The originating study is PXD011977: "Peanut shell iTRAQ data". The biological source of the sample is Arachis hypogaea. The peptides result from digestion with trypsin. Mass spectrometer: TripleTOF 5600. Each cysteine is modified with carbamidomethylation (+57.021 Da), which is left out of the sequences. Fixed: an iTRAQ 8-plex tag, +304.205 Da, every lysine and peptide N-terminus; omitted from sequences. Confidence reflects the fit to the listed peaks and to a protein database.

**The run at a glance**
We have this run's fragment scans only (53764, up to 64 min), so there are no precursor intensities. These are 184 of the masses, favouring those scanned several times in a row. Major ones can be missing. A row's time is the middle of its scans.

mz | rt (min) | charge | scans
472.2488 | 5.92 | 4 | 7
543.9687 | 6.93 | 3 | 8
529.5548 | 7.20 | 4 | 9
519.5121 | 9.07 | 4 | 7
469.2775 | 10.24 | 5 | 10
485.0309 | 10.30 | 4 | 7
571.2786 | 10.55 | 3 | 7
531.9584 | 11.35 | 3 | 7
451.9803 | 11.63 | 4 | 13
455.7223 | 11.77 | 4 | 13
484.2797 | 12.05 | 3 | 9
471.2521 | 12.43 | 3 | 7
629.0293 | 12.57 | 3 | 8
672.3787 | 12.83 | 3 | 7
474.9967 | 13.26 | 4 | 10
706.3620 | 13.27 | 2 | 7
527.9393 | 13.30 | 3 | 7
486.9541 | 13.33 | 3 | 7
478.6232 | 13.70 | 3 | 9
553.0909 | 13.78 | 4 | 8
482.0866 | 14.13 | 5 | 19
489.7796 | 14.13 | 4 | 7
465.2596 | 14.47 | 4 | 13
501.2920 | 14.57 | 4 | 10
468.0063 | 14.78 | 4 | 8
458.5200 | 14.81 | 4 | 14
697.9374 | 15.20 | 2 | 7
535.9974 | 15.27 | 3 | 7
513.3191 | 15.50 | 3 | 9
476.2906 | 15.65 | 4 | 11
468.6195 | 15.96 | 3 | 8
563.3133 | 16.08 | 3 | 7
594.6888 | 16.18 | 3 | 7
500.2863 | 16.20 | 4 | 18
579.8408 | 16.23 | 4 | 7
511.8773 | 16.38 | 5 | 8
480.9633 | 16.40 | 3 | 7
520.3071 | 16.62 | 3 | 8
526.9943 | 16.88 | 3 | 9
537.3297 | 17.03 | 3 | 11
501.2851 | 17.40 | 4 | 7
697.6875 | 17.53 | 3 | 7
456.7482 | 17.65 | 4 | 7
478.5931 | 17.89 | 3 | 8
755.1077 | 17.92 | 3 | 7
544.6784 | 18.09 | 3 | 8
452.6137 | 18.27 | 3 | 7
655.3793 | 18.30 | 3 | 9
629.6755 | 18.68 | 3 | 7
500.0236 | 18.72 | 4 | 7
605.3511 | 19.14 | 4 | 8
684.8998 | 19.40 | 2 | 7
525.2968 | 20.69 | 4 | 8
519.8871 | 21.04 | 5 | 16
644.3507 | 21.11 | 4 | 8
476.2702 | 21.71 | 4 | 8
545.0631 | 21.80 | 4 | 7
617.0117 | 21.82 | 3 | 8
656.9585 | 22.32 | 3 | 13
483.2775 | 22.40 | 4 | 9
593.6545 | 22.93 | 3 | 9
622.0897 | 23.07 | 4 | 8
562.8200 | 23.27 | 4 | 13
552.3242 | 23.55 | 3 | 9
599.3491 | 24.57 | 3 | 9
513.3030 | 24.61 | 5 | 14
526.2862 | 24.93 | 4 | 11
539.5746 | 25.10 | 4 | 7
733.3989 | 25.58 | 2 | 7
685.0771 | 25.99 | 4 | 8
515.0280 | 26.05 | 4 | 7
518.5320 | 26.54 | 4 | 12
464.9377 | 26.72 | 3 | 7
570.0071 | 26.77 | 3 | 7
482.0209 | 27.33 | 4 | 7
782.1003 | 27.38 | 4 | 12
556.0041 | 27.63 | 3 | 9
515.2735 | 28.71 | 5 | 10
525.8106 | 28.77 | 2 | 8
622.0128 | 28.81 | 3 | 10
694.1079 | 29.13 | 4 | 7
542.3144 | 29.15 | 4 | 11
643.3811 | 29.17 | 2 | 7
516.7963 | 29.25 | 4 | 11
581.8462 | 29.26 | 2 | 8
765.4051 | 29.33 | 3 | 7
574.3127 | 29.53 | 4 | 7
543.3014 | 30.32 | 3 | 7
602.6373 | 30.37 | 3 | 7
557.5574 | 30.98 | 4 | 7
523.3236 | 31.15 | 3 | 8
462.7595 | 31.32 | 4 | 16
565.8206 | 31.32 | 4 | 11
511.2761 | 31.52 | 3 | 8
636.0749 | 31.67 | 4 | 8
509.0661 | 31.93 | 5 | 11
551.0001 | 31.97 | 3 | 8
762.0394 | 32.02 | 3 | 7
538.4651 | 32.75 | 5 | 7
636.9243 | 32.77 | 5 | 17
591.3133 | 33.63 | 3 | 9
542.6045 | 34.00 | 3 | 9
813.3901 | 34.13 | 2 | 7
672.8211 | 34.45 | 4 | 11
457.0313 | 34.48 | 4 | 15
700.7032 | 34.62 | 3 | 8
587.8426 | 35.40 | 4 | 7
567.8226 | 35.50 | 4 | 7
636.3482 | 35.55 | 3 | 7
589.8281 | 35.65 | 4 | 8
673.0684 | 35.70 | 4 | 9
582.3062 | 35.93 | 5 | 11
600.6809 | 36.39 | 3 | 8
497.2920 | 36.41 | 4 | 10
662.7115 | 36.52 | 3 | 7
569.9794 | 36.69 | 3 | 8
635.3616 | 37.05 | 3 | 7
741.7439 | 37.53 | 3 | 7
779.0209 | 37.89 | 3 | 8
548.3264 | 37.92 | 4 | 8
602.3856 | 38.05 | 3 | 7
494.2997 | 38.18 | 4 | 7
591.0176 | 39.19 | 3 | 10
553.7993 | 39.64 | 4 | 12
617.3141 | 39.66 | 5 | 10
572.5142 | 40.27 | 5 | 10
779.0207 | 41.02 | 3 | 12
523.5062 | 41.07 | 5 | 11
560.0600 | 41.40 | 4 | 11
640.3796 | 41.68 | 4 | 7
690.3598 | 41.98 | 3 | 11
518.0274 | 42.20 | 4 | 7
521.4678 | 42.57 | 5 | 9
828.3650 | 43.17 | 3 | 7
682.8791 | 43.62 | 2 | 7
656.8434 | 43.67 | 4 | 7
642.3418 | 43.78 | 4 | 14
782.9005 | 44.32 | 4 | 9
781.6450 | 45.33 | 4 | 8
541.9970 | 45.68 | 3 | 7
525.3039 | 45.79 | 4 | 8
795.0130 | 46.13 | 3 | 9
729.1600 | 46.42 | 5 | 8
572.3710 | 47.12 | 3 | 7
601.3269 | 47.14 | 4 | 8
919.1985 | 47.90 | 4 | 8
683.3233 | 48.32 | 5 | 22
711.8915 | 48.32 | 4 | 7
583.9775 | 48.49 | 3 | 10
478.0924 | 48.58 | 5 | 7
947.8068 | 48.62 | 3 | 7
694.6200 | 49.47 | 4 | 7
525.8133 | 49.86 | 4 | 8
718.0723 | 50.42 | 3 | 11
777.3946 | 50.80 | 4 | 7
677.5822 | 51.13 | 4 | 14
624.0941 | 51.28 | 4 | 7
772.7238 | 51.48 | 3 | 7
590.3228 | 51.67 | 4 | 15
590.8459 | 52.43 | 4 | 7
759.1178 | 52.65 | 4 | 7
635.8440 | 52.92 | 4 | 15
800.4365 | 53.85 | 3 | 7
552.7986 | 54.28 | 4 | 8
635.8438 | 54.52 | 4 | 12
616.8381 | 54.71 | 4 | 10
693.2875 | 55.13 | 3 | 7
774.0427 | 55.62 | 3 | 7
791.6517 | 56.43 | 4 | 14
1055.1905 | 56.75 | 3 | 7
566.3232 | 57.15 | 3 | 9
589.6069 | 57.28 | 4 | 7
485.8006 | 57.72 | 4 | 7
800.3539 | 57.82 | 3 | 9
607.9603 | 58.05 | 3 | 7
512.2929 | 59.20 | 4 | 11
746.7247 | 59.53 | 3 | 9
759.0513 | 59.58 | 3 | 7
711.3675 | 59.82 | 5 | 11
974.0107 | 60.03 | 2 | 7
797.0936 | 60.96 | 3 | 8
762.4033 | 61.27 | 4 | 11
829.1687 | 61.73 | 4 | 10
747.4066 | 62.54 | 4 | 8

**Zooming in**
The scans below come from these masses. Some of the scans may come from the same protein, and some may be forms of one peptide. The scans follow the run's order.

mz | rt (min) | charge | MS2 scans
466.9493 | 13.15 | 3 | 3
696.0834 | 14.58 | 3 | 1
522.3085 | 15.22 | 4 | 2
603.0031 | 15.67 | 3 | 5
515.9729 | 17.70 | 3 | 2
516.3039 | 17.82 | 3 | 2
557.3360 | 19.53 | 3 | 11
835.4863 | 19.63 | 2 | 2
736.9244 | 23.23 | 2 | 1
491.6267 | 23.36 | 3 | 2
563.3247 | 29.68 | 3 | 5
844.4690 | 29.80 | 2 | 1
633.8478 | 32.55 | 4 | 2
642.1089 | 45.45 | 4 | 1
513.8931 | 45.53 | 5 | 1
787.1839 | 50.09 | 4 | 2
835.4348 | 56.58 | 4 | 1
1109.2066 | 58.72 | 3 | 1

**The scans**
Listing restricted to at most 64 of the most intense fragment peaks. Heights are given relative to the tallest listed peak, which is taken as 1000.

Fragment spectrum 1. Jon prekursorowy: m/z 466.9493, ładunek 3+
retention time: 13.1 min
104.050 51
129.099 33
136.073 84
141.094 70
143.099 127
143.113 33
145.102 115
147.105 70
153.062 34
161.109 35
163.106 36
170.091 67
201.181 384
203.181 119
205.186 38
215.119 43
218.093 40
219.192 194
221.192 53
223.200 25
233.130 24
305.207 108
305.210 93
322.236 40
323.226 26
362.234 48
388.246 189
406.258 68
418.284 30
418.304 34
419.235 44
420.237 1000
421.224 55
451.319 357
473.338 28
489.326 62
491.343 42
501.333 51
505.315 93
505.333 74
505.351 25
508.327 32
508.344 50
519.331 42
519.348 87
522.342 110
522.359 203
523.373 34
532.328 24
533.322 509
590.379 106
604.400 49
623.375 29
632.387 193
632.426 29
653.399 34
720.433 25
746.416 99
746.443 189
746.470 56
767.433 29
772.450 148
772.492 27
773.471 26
Peak annotations: 451.319 y1 +K, 522.359 y2 +A, 653.399 y3 +M, 767.433 y4 +N, 420.237 b1 +D, 533.322 b2 +L, 632.387 b3 +V, 746.443 b4 +N, 505.333 a2, 604.400 a3, 104.050 Imm-M
First choice: DLVNMAK, 0.99

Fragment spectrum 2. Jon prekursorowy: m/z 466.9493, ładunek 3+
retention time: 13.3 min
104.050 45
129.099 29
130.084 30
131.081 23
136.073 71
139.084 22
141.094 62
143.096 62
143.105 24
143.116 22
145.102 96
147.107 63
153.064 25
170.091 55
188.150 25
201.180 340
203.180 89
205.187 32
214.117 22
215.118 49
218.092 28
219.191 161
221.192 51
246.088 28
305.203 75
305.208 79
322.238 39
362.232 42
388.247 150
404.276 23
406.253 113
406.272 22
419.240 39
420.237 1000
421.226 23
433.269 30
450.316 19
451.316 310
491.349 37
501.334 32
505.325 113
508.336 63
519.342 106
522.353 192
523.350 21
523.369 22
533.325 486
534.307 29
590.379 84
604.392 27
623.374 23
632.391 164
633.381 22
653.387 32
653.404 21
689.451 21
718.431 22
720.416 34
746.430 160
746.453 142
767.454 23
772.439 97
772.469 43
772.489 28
The same precursor as scan 1 and at about the same time. Recurring here: scan 1's b1, b2, b3, b4, y1, y2 and y3.
Peak annotations: 451.316 y1 +K, 522.353 y2 +A, 653.404 y3 +M, 420.237 b1 +D, 533.325 b2 +L, 632.391 b3 +V, 746.430 b4 +N, 505.325 a2, 604.392 a3, 214.117 internal-VN, 246.088 internal-NM
First choice: DLVNMAK, 0.99

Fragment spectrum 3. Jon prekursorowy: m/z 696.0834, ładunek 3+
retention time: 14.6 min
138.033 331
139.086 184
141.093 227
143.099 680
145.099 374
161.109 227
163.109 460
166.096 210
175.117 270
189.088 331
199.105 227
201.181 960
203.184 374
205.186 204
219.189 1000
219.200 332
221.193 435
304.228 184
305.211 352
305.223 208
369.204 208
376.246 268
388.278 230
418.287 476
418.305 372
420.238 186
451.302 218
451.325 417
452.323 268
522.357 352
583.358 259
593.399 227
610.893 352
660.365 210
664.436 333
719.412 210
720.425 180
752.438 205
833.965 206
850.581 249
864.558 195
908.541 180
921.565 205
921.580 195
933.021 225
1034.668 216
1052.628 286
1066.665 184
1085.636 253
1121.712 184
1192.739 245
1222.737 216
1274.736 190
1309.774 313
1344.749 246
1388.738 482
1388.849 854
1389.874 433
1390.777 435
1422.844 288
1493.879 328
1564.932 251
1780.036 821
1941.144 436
Peak annotations: 451.325 y1 +K, 522.357 y2 +A, 593.399 y3 +A, 664.436 y4 +A, 864.558 y6 +SL, 921.565 y7 +G, 1034.668 y8 +L, 420.238 b1 +D, 1052.628 b4 +KAE, 583.358 b5++ +L, 1222.737 b6 +G, 1309.774 b7 +S, 1422.844 b8 +L, 1493.879 b9 +A, 1564.932 b10 +A
First choice: DKAELGSLAAAK, 0.99

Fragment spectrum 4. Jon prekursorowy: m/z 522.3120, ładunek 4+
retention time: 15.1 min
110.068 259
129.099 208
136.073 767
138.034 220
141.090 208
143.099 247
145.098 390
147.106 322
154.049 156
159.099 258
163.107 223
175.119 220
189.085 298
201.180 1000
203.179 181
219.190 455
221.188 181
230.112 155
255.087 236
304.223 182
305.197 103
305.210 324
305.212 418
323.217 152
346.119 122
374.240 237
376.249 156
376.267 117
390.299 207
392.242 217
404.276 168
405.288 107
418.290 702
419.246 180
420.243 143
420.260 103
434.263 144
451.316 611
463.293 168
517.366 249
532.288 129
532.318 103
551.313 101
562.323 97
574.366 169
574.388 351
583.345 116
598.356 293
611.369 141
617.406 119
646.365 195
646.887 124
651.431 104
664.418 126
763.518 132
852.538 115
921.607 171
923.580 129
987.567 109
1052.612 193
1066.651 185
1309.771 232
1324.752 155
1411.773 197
Same neutral mass as scan 3, in a different charge state. Recurring here: scan 3's b1, b4, b5++, b7 and y1.
Peak annotations: 451.316 y1 +K, 664.418 y4 +AAA, 420.243 b1 +D, 852.538 b2 +K, 923.580 b3 +A, 1052.612 b4 +E, 583.345 b5++ +L, 1309.771 b7 +GS, 646.365 b7-H2O++, 392.242 a1, 305.212 cleaved tag
First choice: DKAELGSLAAAK, 0.90

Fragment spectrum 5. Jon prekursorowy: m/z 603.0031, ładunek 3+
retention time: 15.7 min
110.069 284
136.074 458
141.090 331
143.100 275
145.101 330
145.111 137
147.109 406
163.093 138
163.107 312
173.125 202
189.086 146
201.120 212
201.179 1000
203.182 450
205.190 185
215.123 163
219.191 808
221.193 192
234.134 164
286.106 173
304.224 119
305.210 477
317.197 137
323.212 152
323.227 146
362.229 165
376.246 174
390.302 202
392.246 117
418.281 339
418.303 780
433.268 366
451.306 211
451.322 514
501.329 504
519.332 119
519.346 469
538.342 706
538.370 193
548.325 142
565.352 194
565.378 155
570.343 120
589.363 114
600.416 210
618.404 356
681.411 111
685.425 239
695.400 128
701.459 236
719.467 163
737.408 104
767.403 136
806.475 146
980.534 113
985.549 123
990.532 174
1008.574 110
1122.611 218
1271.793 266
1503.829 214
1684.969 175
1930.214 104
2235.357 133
Peak annotations: 451.322 y1 +K, 538.342 y2 +S, 685.425 y3 +F, 418.303 b1 +I, 519.346 b2 +T, 618.404 b3 +V, 719.467 b4 +T, 1008.574 b7 +SDS, 1122.611 b8 +N, 501.329 b2-H2O, 600.416 b3-H2O, 701.459 b4-H2O, 990.532 b7-H2O, 390.302 a1
First choice: ITVTSDSNFSK, 0.99

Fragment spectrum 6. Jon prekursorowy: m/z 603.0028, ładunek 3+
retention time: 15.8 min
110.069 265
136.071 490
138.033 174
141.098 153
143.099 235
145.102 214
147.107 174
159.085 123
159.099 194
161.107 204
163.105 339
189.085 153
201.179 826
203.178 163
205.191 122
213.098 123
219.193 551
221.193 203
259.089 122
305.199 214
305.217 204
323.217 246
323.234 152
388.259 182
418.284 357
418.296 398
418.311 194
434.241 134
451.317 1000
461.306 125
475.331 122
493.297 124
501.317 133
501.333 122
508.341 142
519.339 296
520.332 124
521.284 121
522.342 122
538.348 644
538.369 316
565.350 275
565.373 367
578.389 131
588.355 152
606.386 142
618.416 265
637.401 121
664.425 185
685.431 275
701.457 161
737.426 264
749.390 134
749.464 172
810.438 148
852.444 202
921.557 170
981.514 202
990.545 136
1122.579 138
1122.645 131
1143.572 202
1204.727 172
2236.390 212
Same precursor as scan 5 and at about the same time. Shared peaks include that scan's b1, b2, b3, y1, y2 and y3.
Peak annotations: 451.317 y1 +K, 538.348 y2 +S, 685.431 y3 +F, 418.296 b1 +I, 519.339 b2 +T, 618.416 b3 +V, 1122.579 b8, 520.332 y2-H2O, 501.333 b2-H2O, 701.457 b4-H2O, 990.545 b7-H2O
First choice: ITVTSDSNFSK, 0.99

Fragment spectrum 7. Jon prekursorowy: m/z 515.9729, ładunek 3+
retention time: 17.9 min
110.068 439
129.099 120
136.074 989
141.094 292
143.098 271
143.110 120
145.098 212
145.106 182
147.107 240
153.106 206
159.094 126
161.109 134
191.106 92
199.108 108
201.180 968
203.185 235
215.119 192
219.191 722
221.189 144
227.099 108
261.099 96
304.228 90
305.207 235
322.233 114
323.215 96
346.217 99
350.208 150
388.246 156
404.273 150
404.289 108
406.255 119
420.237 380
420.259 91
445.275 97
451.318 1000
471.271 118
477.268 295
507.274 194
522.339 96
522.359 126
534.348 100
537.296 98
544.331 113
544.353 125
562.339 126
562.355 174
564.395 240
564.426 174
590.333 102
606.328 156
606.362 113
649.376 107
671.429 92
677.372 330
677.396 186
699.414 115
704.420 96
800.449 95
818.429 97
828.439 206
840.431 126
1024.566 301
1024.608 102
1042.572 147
Peak annotations: 451.318 y1 +K, 522.359 y2 +A, 420.237 b1 +D, 507.274 b2 +S, 677.372 b4 +VA, 840.431 b5 +Y, 1024.566 b7 +AL, 136.074 Imm-Y
First choice: DSVAYALAK, 0.99

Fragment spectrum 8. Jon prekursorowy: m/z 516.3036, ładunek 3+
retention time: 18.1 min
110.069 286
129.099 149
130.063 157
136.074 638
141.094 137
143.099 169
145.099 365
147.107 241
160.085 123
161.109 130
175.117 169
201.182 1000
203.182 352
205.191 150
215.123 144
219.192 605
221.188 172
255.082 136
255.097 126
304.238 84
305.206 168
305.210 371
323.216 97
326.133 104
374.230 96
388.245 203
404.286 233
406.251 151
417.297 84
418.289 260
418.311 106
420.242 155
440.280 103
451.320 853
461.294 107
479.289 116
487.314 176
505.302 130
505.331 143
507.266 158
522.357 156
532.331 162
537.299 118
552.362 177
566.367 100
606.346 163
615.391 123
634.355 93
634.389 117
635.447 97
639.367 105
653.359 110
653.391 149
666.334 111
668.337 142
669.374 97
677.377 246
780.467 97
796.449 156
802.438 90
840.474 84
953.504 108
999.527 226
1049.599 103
Peak annotations: 451.320 y1 +K, 522.357 y2 +A, 635.447 y3 +L, 420.242 b1 +D, 507.266 b2 +S, 606.346 b3 +V, 677.377 b4 +A, 505.331 y2-NH3, 136.074 Imm-Y
First choice: DSVAYALAK isolated at M+1, 0.99

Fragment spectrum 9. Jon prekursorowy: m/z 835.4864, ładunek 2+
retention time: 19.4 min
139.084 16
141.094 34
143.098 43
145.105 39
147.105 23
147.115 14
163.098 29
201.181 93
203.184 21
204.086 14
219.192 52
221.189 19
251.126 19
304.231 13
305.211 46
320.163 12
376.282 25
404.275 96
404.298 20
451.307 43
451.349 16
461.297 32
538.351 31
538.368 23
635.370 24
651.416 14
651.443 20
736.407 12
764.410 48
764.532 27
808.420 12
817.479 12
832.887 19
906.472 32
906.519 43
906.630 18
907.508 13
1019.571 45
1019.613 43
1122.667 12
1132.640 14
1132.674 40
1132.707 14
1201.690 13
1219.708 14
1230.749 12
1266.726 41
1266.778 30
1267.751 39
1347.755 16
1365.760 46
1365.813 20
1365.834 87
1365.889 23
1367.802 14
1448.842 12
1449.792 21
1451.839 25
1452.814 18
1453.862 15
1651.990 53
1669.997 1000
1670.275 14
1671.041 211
Peak annotations: 538.351 y2 +SK, 651.443 y3 +L, 764.532 y4 +L, 1122.667 y8, 1266.726 y10 +GS, 404.275 b1 +V, 461.297 b2 +G, 635.370 b4 +SS, 764.410 b5 +E, 906.472 b7 +AA, 1019.571 b8 +L, 1132.640 b9 +L, 1201.690 b10-H2O, 376.282 a1, 1669.997 prec, 305.211 cleaved tag
First choice: VGSSEAALLSK, 0.99

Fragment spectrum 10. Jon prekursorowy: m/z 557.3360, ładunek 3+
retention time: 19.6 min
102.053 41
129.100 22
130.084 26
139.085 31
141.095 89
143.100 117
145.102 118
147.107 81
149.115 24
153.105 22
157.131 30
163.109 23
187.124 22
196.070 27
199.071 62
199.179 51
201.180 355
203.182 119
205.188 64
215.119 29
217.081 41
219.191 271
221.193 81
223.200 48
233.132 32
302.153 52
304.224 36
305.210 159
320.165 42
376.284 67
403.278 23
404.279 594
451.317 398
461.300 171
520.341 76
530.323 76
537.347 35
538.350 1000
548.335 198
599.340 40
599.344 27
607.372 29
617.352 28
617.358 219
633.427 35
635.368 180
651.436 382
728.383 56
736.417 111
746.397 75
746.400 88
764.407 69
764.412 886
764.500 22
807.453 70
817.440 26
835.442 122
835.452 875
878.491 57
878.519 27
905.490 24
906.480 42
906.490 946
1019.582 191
Same neutral mass as scan 9, at another charge and at about the same time. The peaks in common include that scan's b1, b2, b4, b5, b7, b8, y2 and y3.
Peak annotations: 451.317 y1 +K, 538.350 y2 +S, 651.436 y3 +L, 404.279 b1 +V, 461.300 b2 +G, 548.335 b3 +S, 635.368 b4 +S, 764.407 b5 +E, 835.442 b6 +A, 906.480 b7 +A, 1019.582 b8 +L, 633.427 y3-H2O, 530.323 b3-H2O, 617.358 b4-H2O, 746.400 b5-H2O, 817.440 b6-H2O, 376.284 a1, 520.341 a3, 607.372 a4, 736.417 a5, 807.453 a6, 878.491 a7, 199.071 internal-SE-H2O, 217.081 internal-SE, 102.053 Imm-E, 305.210 cleaved tag
First choice: VGSSEAALLSK, 0.99

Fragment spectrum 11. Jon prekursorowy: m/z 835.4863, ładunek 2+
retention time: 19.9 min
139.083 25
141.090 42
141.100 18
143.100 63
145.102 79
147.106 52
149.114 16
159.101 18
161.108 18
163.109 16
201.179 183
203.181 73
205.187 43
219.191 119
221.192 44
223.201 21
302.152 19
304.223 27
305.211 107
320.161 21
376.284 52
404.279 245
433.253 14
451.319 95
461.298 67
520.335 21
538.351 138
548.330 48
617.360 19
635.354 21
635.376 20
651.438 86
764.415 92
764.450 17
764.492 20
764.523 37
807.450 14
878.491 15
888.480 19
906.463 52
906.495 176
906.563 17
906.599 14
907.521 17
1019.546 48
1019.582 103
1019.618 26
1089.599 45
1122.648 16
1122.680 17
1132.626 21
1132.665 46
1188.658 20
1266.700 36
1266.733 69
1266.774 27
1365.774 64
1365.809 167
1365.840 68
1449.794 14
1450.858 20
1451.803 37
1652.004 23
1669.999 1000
Same precursor as scan 9 and at about the same time. Recurring here: that scan's b5, b8, b9, y2, y3, y4, y8 and y10.
Peak annotations: 451.319 y1 +K, 538.351 y2 +S, 651.438 y3 +L, 764.523 y4 +L, 906.599 y6 +AA, 1122.680 y8 +SE, 1266.733 y10 +GS, 404.279 b1 +V, 461.298 b2 +G, 548.330 b3 +S, 635.376 b4 +S, 764.415 b5 +E, 906.495 b7 +AA, 1019.582 b8 +L, 1132.665 b9 +L, 617.360 b4-H2O, 888.480 b7-H2O, 376.284 a1, 520.335 a3, 878.491 a7, 1669.999 prec
First choice: VGSSEAALLSK, 0.99

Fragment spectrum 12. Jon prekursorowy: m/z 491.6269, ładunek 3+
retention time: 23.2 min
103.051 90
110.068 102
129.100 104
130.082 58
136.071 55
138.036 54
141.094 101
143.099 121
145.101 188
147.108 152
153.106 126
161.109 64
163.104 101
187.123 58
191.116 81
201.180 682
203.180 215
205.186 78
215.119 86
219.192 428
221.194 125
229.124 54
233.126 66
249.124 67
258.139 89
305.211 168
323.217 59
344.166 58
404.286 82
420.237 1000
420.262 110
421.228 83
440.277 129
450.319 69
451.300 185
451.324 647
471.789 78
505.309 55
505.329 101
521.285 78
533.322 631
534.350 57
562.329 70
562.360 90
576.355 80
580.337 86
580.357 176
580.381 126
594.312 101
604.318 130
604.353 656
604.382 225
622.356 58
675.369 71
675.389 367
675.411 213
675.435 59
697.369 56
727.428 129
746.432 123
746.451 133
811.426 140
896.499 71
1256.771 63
Peak annotations: 580.357 y2 +EK, 727.428 y3 +F, 420.237 b1 +D, 533.322 b2 +L, 604.353 b3 +A, 675.389 b4 +A, 746.432 b5 +A, 505.329 a2, 576.355 a3, 305.211 cleaved tag
First choice: DLAAAFEK, 0.99

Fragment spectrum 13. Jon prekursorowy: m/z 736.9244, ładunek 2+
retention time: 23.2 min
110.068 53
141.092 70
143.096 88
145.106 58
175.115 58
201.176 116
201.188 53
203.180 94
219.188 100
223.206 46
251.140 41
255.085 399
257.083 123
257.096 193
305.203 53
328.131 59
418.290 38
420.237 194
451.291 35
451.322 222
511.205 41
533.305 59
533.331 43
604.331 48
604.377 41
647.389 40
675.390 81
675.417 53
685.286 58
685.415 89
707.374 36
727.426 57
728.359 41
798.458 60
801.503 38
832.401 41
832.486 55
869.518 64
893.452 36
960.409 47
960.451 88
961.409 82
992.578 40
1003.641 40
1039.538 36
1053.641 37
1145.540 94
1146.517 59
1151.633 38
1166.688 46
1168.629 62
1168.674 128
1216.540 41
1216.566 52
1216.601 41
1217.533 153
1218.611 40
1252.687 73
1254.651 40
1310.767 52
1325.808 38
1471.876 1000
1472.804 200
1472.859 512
The same neutral mass as scan 12, at another charge and at about the same time. The peaks in common include scan 12's b1, b2, b4 and y3.
Peak annotations: 451.322 y1 +K, 727.426 y3 +FE, 798.458 y4 +A, 869.518 y5 +A, 1053.641 y7 +LA, 420.237 b1 +D, 533.331 b2 +L, 675.390 b4 +AA, 1472.859 prec
First choice: DLAAAFEK, 0.90

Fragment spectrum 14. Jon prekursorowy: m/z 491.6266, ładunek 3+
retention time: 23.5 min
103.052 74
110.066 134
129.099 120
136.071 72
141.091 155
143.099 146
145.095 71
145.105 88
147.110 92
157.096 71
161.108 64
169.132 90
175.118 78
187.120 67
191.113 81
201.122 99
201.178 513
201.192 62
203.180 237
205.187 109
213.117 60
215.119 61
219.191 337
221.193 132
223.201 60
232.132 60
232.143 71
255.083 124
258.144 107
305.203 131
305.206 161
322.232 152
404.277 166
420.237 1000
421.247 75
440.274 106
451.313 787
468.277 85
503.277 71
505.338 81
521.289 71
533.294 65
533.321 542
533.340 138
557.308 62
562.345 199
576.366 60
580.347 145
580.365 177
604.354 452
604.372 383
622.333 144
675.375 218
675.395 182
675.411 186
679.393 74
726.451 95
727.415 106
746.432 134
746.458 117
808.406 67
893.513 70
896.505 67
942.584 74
Same precursor as scan 12 and at about the same time. The peaks in common include that scan's b1, b2, b3, b4, b5, y2 and y3.
Peak annotations: 451.313 y1 +K, 580.365 y2 +E, 727.415 y3 +F, 420.237 b1 +D, 533.321 b2 +L, 604.354 b3 +A, 675.395 b4 +A, 746.432 b5 +A, 893.513 b6 +F, 562.345 y2-H2O, 505.338 a2, 576.366 a3
First choice: DLAAAFEK, 0.99

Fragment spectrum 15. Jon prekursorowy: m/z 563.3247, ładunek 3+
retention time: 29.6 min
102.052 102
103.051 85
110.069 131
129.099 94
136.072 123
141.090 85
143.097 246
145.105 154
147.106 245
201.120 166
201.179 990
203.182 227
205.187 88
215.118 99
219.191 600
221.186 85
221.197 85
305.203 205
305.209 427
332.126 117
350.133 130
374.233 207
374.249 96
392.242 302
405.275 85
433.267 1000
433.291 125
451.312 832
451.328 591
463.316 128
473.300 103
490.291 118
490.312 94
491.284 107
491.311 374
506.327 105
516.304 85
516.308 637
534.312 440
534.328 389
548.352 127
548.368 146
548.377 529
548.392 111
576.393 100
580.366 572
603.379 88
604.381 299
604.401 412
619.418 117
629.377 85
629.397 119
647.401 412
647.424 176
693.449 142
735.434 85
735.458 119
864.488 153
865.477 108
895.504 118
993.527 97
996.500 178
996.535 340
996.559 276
Peak annotations: 451.312 y1 +K, 548.368 y2 +P, 392.242 b1 +S, 491.311 b2 +V, 604.401 b3 +L, 735.434 b4 +M, 864.488 b5 +E, 993.527 b6 +E, 473.300 b2-H2O, 463.316 a2, 576.393 a3, 305.209 cleaved tag
First choice: SVLMEEFPK, 0.99

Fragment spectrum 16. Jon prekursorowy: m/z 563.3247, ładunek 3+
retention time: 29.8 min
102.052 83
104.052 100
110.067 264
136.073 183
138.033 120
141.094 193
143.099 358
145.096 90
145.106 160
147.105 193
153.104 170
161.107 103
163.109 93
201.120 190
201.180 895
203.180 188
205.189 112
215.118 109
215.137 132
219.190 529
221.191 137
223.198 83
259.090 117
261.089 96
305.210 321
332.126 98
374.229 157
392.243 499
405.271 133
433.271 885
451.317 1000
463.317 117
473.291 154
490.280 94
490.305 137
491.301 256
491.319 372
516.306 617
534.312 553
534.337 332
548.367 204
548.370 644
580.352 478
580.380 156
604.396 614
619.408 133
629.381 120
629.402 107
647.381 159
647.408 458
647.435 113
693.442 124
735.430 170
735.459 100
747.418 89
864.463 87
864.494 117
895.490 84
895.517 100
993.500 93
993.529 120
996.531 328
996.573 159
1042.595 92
The same precursor as scan 15 and at about the same time. Recurring here: that scan's b1, b2, b3, b4, b5, b6, y1 and y2.
Peak annotations: 451.317 y1 +K, 548.370 y2 +P, 392.243 b1 +S, 491.319 b2 +V, 604.396 b3 +L, 735.430 b4 +M, 864.494 b5 +E, 993.529 b6 +E, 463.317 a2, 104.052 Imm-M, 305.210 cleaved tag
First choice: SVLMEEFPK, 0.99

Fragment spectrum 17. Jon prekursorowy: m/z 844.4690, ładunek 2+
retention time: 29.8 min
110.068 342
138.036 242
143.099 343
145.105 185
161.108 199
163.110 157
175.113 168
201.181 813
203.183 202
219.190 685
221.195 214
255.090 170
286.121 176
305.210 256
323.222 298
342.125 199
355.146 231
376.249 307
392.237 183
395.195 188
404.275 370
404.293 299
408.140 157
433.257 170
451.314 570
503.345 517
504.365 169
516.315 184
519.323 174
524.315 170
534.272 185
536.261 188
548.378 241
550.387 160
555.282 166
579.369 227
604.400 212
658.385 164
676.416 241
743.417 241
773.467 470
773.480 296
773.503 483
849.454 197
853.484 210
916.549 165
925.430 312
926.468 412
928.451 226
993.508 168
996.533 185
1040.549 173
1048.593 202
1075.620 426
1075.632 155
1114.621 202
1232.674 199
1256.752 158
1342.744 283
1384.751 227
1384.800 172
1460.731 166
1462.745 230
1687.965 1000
Same neutral mass as scan 15, in a different charge state and at about the same time. Shared peaks include that scan's b1, b3, b6, y1 and y2.
Peak annotations: 451.314 y1 +K, 548.378 y2 +P, 392.237 b1 +S, 604.400 b3 +VL, 993.508 b6 +MEE, 534.272 y6-NH3++, 305.210 cleaved tag
First choice: SVLMEEFPK, 0.90

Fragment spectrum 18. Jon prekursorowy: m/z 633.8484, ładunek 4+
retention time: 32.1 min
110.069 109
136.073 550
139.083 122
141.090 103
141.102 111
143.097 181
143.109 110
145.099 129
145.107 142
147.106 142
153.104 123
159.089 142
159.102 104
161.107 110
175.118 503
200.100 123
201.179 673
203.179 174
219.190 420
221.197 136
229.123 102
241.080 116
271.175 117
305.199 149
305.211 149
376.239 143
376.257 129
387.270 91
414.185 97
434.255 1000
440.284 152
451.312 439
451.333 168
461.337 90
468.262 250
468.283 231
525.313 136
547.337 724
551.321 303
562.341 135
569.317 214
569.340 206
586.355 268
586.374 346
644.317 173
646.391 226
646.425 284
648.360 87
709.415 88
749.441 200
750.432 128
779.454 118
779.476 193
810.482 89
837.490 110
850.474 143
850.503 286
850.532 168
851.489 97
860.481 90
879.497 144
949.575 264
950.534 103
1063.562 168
Peak annotations: 175.118 y1 +R, 387.270 y3 +VL, 586.374 y5 +AQ, 749.441 y6 +Y, 1063.562 y9 +GQE, 434.255 b1 +E, 547.337 b2 +L, 271.175 y2-NH3, 569.340 y5-NH3, 709.415 internal-FKE, 136.073 Imm-Y, 305.211 cleaved tag
First choice: ELVFKEDGQEYAQVLR, 0.90

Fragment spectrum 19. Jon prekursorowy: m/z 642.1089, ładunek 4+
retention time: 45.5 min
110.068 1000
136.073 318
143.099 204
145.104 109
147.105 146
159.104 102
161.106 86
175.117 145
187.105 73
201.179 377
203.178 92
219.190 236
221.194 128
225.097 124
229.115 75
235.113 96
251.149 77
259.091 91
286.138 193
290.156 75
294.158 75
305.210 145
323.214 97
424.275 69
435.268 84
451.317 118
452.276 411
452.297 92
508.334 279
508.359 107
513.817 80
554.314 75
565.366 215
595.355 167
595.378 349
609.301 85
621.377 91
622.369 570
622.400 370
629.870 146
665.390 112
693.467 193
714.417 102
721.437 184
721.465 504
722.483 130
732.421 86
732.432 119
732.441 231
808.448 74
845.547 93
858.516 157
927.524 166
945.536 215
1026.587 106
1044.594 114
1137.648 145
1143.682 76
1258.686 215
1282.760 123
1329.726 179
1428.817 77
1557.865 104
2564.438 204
Peak annotations: 451.317 y1 +K, 508.334 y2 +G, 595.378 y3 +S, 732.432 y4 +H, 452.276 b1 +F, 565.366 b2 +L, 721.465 b4 +GV, 858.516 b5 +H, 945.536 b6 +S, 1044.594 b7 +V, 1143.682 b8 +V, 1258.686 b9 +D, 629.870 b9++, 1329.726 b10 +A, 665.390 b10++, 1428.817 b11 +V, 1557.865 b12 +E, 714.417 y4-H2O, 927.524 b6-H2O, 1026.587 b7-H2O, 286.138 internal-VDA, 294.158 internal-GVH, 136.073 Imm-Y
First choice: FLGVHSVVDAVEYLHSGK, 0.99

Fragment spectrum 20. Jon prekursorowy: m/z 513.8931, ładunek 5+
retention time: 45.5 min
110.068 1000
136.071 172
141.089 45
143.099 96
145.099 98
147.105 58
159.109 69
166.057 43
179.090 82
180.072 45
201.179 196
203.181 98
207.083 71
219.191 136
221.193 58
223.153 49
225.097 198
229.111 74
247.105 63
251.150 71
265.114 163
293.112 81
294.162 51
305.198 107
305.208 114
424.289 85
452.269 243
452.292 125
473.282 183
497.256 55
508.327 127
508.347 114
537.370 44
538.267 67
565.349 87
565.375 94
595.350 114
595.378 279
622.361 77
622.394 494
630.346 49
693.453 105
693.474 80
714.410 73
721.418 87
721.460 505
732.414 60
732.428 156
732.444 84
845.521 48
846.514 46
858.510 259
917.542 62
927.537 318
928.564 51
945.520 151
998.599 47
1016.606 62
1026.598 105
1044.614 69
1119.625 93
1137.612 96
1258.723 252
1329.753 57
Same neutral mass as scan 19, at another charge and at about the same time. Shared peaks include that scan's b2, b4, b5, b7, b10, y2, y3 and y4.
Peak annotations: 508.347 y2 +GK, 595.378 y3 +S, 732.428 y4 +H, 845.521 y5 +L, 1137.612 y7 +EY, 452.292 b1 +F, 565.375 b2 +L, 622.394 b3 +G, 721.460 b4 +V, 858.510 b5 +H, 473.282 b6++ +S, 1044.614 b7 +V, 1258.723 b9 +VD, 1329.753 b10 +A, 714.410 y4-H2O, 1119.625 y7-H2O, 927.537 b6-H2O, 1026.598 b7-H2O, 424.289 a1, 537.370 a2
First choice: FLGVHSVVDAVEYLHSGK, 0.99

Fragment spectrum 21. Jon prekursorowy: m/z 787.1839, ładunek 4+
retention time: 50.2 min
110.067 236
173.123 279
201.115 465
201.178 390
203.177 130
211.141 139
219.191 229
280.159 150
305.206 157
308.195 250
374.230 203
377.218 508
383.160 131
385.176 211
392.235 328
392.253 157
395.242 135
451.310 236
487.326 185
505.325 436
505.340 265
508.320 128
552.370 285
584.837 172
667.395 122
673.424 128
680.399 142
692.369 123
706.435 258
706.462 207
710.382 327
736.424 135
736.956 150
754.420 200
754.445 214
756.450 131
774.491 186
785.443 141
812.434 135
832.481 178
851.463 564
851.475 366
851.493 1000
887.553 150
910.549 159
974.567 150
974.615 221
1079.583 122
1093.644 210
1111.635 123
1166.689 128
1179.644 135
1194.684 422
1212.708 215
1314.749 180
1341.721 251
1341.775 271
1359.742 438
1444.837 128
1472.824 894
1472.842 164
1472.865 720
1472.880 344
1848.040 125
Peak annotations: 451.310 y1 +K, 552.370 y2 +T, 667.395 y3 +D, 754.420 y4 +S, 851.475 y5 +P, 1079.583 y7 +DL, 505.325 b2 +SL, 673.424 b4 +PA, 887.553 b6 +TI, 974.567 b7 +S, 1111.635 b8 +H, 1212.708 b9 +T, 1359.742 b10 +F, 1472.842 b11 +L, 785.443 b12++ +P, 736.424 y4-H2O, 487.326 b2-H2O, 756.450 b5-H2O, 1093.644 b8-H2O, 1194.684 b9-H2O, 1341.721 b10-H2O, 1444.837 a11, 308.195 internal-LPP
First choice: SLPATISHTFLPPISLSDLPSDTK, 0.99

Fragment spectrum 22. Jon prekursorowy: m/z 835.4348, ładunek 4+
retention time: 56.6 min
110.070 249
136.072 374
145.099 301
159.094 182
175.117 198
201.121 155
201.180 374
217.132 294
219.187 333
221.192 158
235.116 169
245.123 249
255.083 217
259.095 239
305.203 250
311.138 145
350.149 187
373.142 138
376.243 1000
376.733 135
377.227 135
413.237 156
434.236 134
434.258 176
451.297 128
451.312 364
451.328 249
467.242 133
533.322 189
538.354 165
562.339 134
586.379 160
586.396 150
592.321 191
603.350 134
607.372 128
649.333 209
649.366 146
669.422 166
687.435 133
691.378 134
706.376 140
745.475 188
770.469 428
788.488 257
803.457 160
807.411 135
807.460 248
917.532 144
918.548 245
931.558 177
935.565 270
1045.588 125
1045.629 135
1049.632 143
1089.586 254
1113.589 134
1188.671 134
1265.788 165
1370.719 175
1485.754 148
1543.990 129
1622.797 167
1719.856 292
Peak annotations: 175.117 y1 +R, 603.350 y5, 803.457 y7 +LS, 1113.589 y9 +FY, 1370.719 y11 +QE, 1622.797 y13 +HD, 1719.856 y14 +P, 376.243 b1 +A, 586.379 b3 +PI, 687.435 b4 +T, 788.488 b5 +T, 935.565 b6 +F, 669.422 b4-H2O, 770.469 b5-H2O, 917.532 b6-H2O, 350.149 internal-PHD, 110.070 Imm-H
First choice: APITTFIVEPFVPHDQEFYLSIVSER, 0.90

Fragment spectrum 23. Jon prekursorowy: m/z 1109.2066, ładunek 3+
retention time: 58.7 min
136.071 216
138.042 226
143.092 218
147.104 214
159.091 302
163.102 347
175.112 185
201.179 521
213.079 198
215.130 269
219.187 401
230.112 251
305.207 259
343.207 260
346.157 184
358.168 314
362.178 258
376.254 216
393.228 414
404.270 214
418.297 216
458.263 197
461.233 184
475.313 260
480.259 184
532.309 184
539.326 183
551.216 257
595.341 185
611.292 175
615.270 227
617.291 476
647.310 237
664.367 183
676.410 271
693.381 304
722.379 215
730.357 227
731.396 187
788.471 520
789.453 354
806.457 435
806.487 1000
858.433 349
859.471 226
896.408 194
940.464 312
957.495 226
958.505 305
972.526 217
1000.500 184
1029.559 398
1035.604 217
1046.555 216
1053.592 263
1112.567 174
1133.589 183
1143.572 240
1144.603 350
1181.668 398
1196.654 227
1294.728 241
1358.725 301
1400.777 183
Peak annotations: 343.207 y3 +PAR, 617.291 y5 +CN, 730.357 y6 +I, 858.433 y7 +Q, 957.495 y8 +V, 1143.572 y9 +W, 475.313 b2 +GL, 693.381 b4 +MS, 806.487 b5 +I, 1133.589 b8 +PDD, 940.464 y8-NH3, 788.471 b5-H2O, 159.091 Imm-W
First choice: GLMSIPDDGTTASDFIEQWVQICNPAR, 0.90

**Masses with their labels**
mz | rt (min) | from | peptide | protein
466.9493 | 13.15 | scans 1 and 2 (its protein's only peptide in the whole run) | DLVNMAK | Mediator of RNA polymerase II transcription subunit 36a (A0A445E4F1) (rests on one peptide)
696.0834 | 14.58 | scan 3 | DKAELGSLAAAK | Carbonic anhydrase (A0A445DPL3)
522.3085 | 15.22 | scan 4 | DKAELGSLAAAK | Carbonic anhydrase (A0A445DPL3)
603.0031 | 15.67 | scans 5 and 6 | ITVTSDSNFSK | 60S ribosomal protein (A0A444YJU5)
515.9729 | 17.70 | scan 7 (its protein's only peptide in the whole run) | DSVAYALAK | PB1-like domain-containing protein (A0A445BZZ4) (rests on one peptide)
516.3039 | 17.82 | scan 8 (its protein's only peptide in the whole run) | DSVAYALAK isolated at M+1 | PB1-like domain-containing protein (A0A445BZZ4) (rests on one peptide)
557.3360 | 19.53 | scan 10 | VGSSEAALLSK | 60S acidic ribosomal protein P0 (A0A445C5M8)
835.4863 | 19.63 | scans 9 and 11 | VGSSEAALLSK | 60S acidic ribosomal protein P0 (A0A445C5M8)
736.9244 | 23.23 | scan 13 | DLAAAFEK | Enoyl reductase (ER) domain-containing protein (A0A444X3N3)
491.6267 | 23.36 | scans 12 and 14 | DLAAAFEK | Enoyl reductase (ER) domain-containing protein (A0A444X3N3)
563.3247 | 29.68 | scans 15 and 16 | SVLMEEFPK | Enoyl reductase (ER) domain-containing protein (A0A444X3N3)
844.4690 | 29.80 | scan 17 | SVLMEEFPK | Enoyl reductase (ER) domain-containing protein (A0A444X3N3)
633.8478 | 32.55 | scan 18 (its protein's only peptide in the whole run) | ELVFKEDGQEYAQVLR | Eukaryotic translation initiation factor 4C (A0A445CP78) (rests on one peptide)
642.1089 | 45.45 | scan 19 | FLGVHSVVDAVEYLHSGK | Enoyl reductase (ER) domain-containing protein (A0A444X3N3)
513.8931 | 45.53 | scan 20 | FLGVHSVVDAVEYLHSGK | Enoyl reductase (ER) domain-containing protein (A0A444X3N3)
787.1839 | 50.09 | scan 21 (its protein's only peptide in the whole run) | SLPATISHTFLPPISLSDLPSDTK | Glycosyltransferase (A0A445EHW0) (rests on one peptide)
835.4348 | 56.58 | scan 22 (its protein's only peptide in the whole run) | APITTFIVEPFVPHDQEFYLSIVSER | ATP citrate synthase (A0A445CN78) (rests on one peptide)
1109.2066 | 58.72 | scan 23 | GLMSIPDDGTTASDFIEQWVQICNPAR | Carbonic anhydrase (A0A445DPL3)

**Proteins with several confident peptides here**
- Scans 3, 4 and 23: 2 peptides of Carbonic anhydrase (Ahy_A03g011092, A0A445DPL3). These scans cover residues 41-52 and 177-203 of its 279 residues.
- Scans 12, 13, 14, 15, 16, 17, 19 and 20: 3 peptides of Enoyl reductase (ER) domain-containing protein (Ahy_B10g103403, A0A444X3N3). These scans cover residues 113-120, 525-533 and 631-648 of its 668 residues.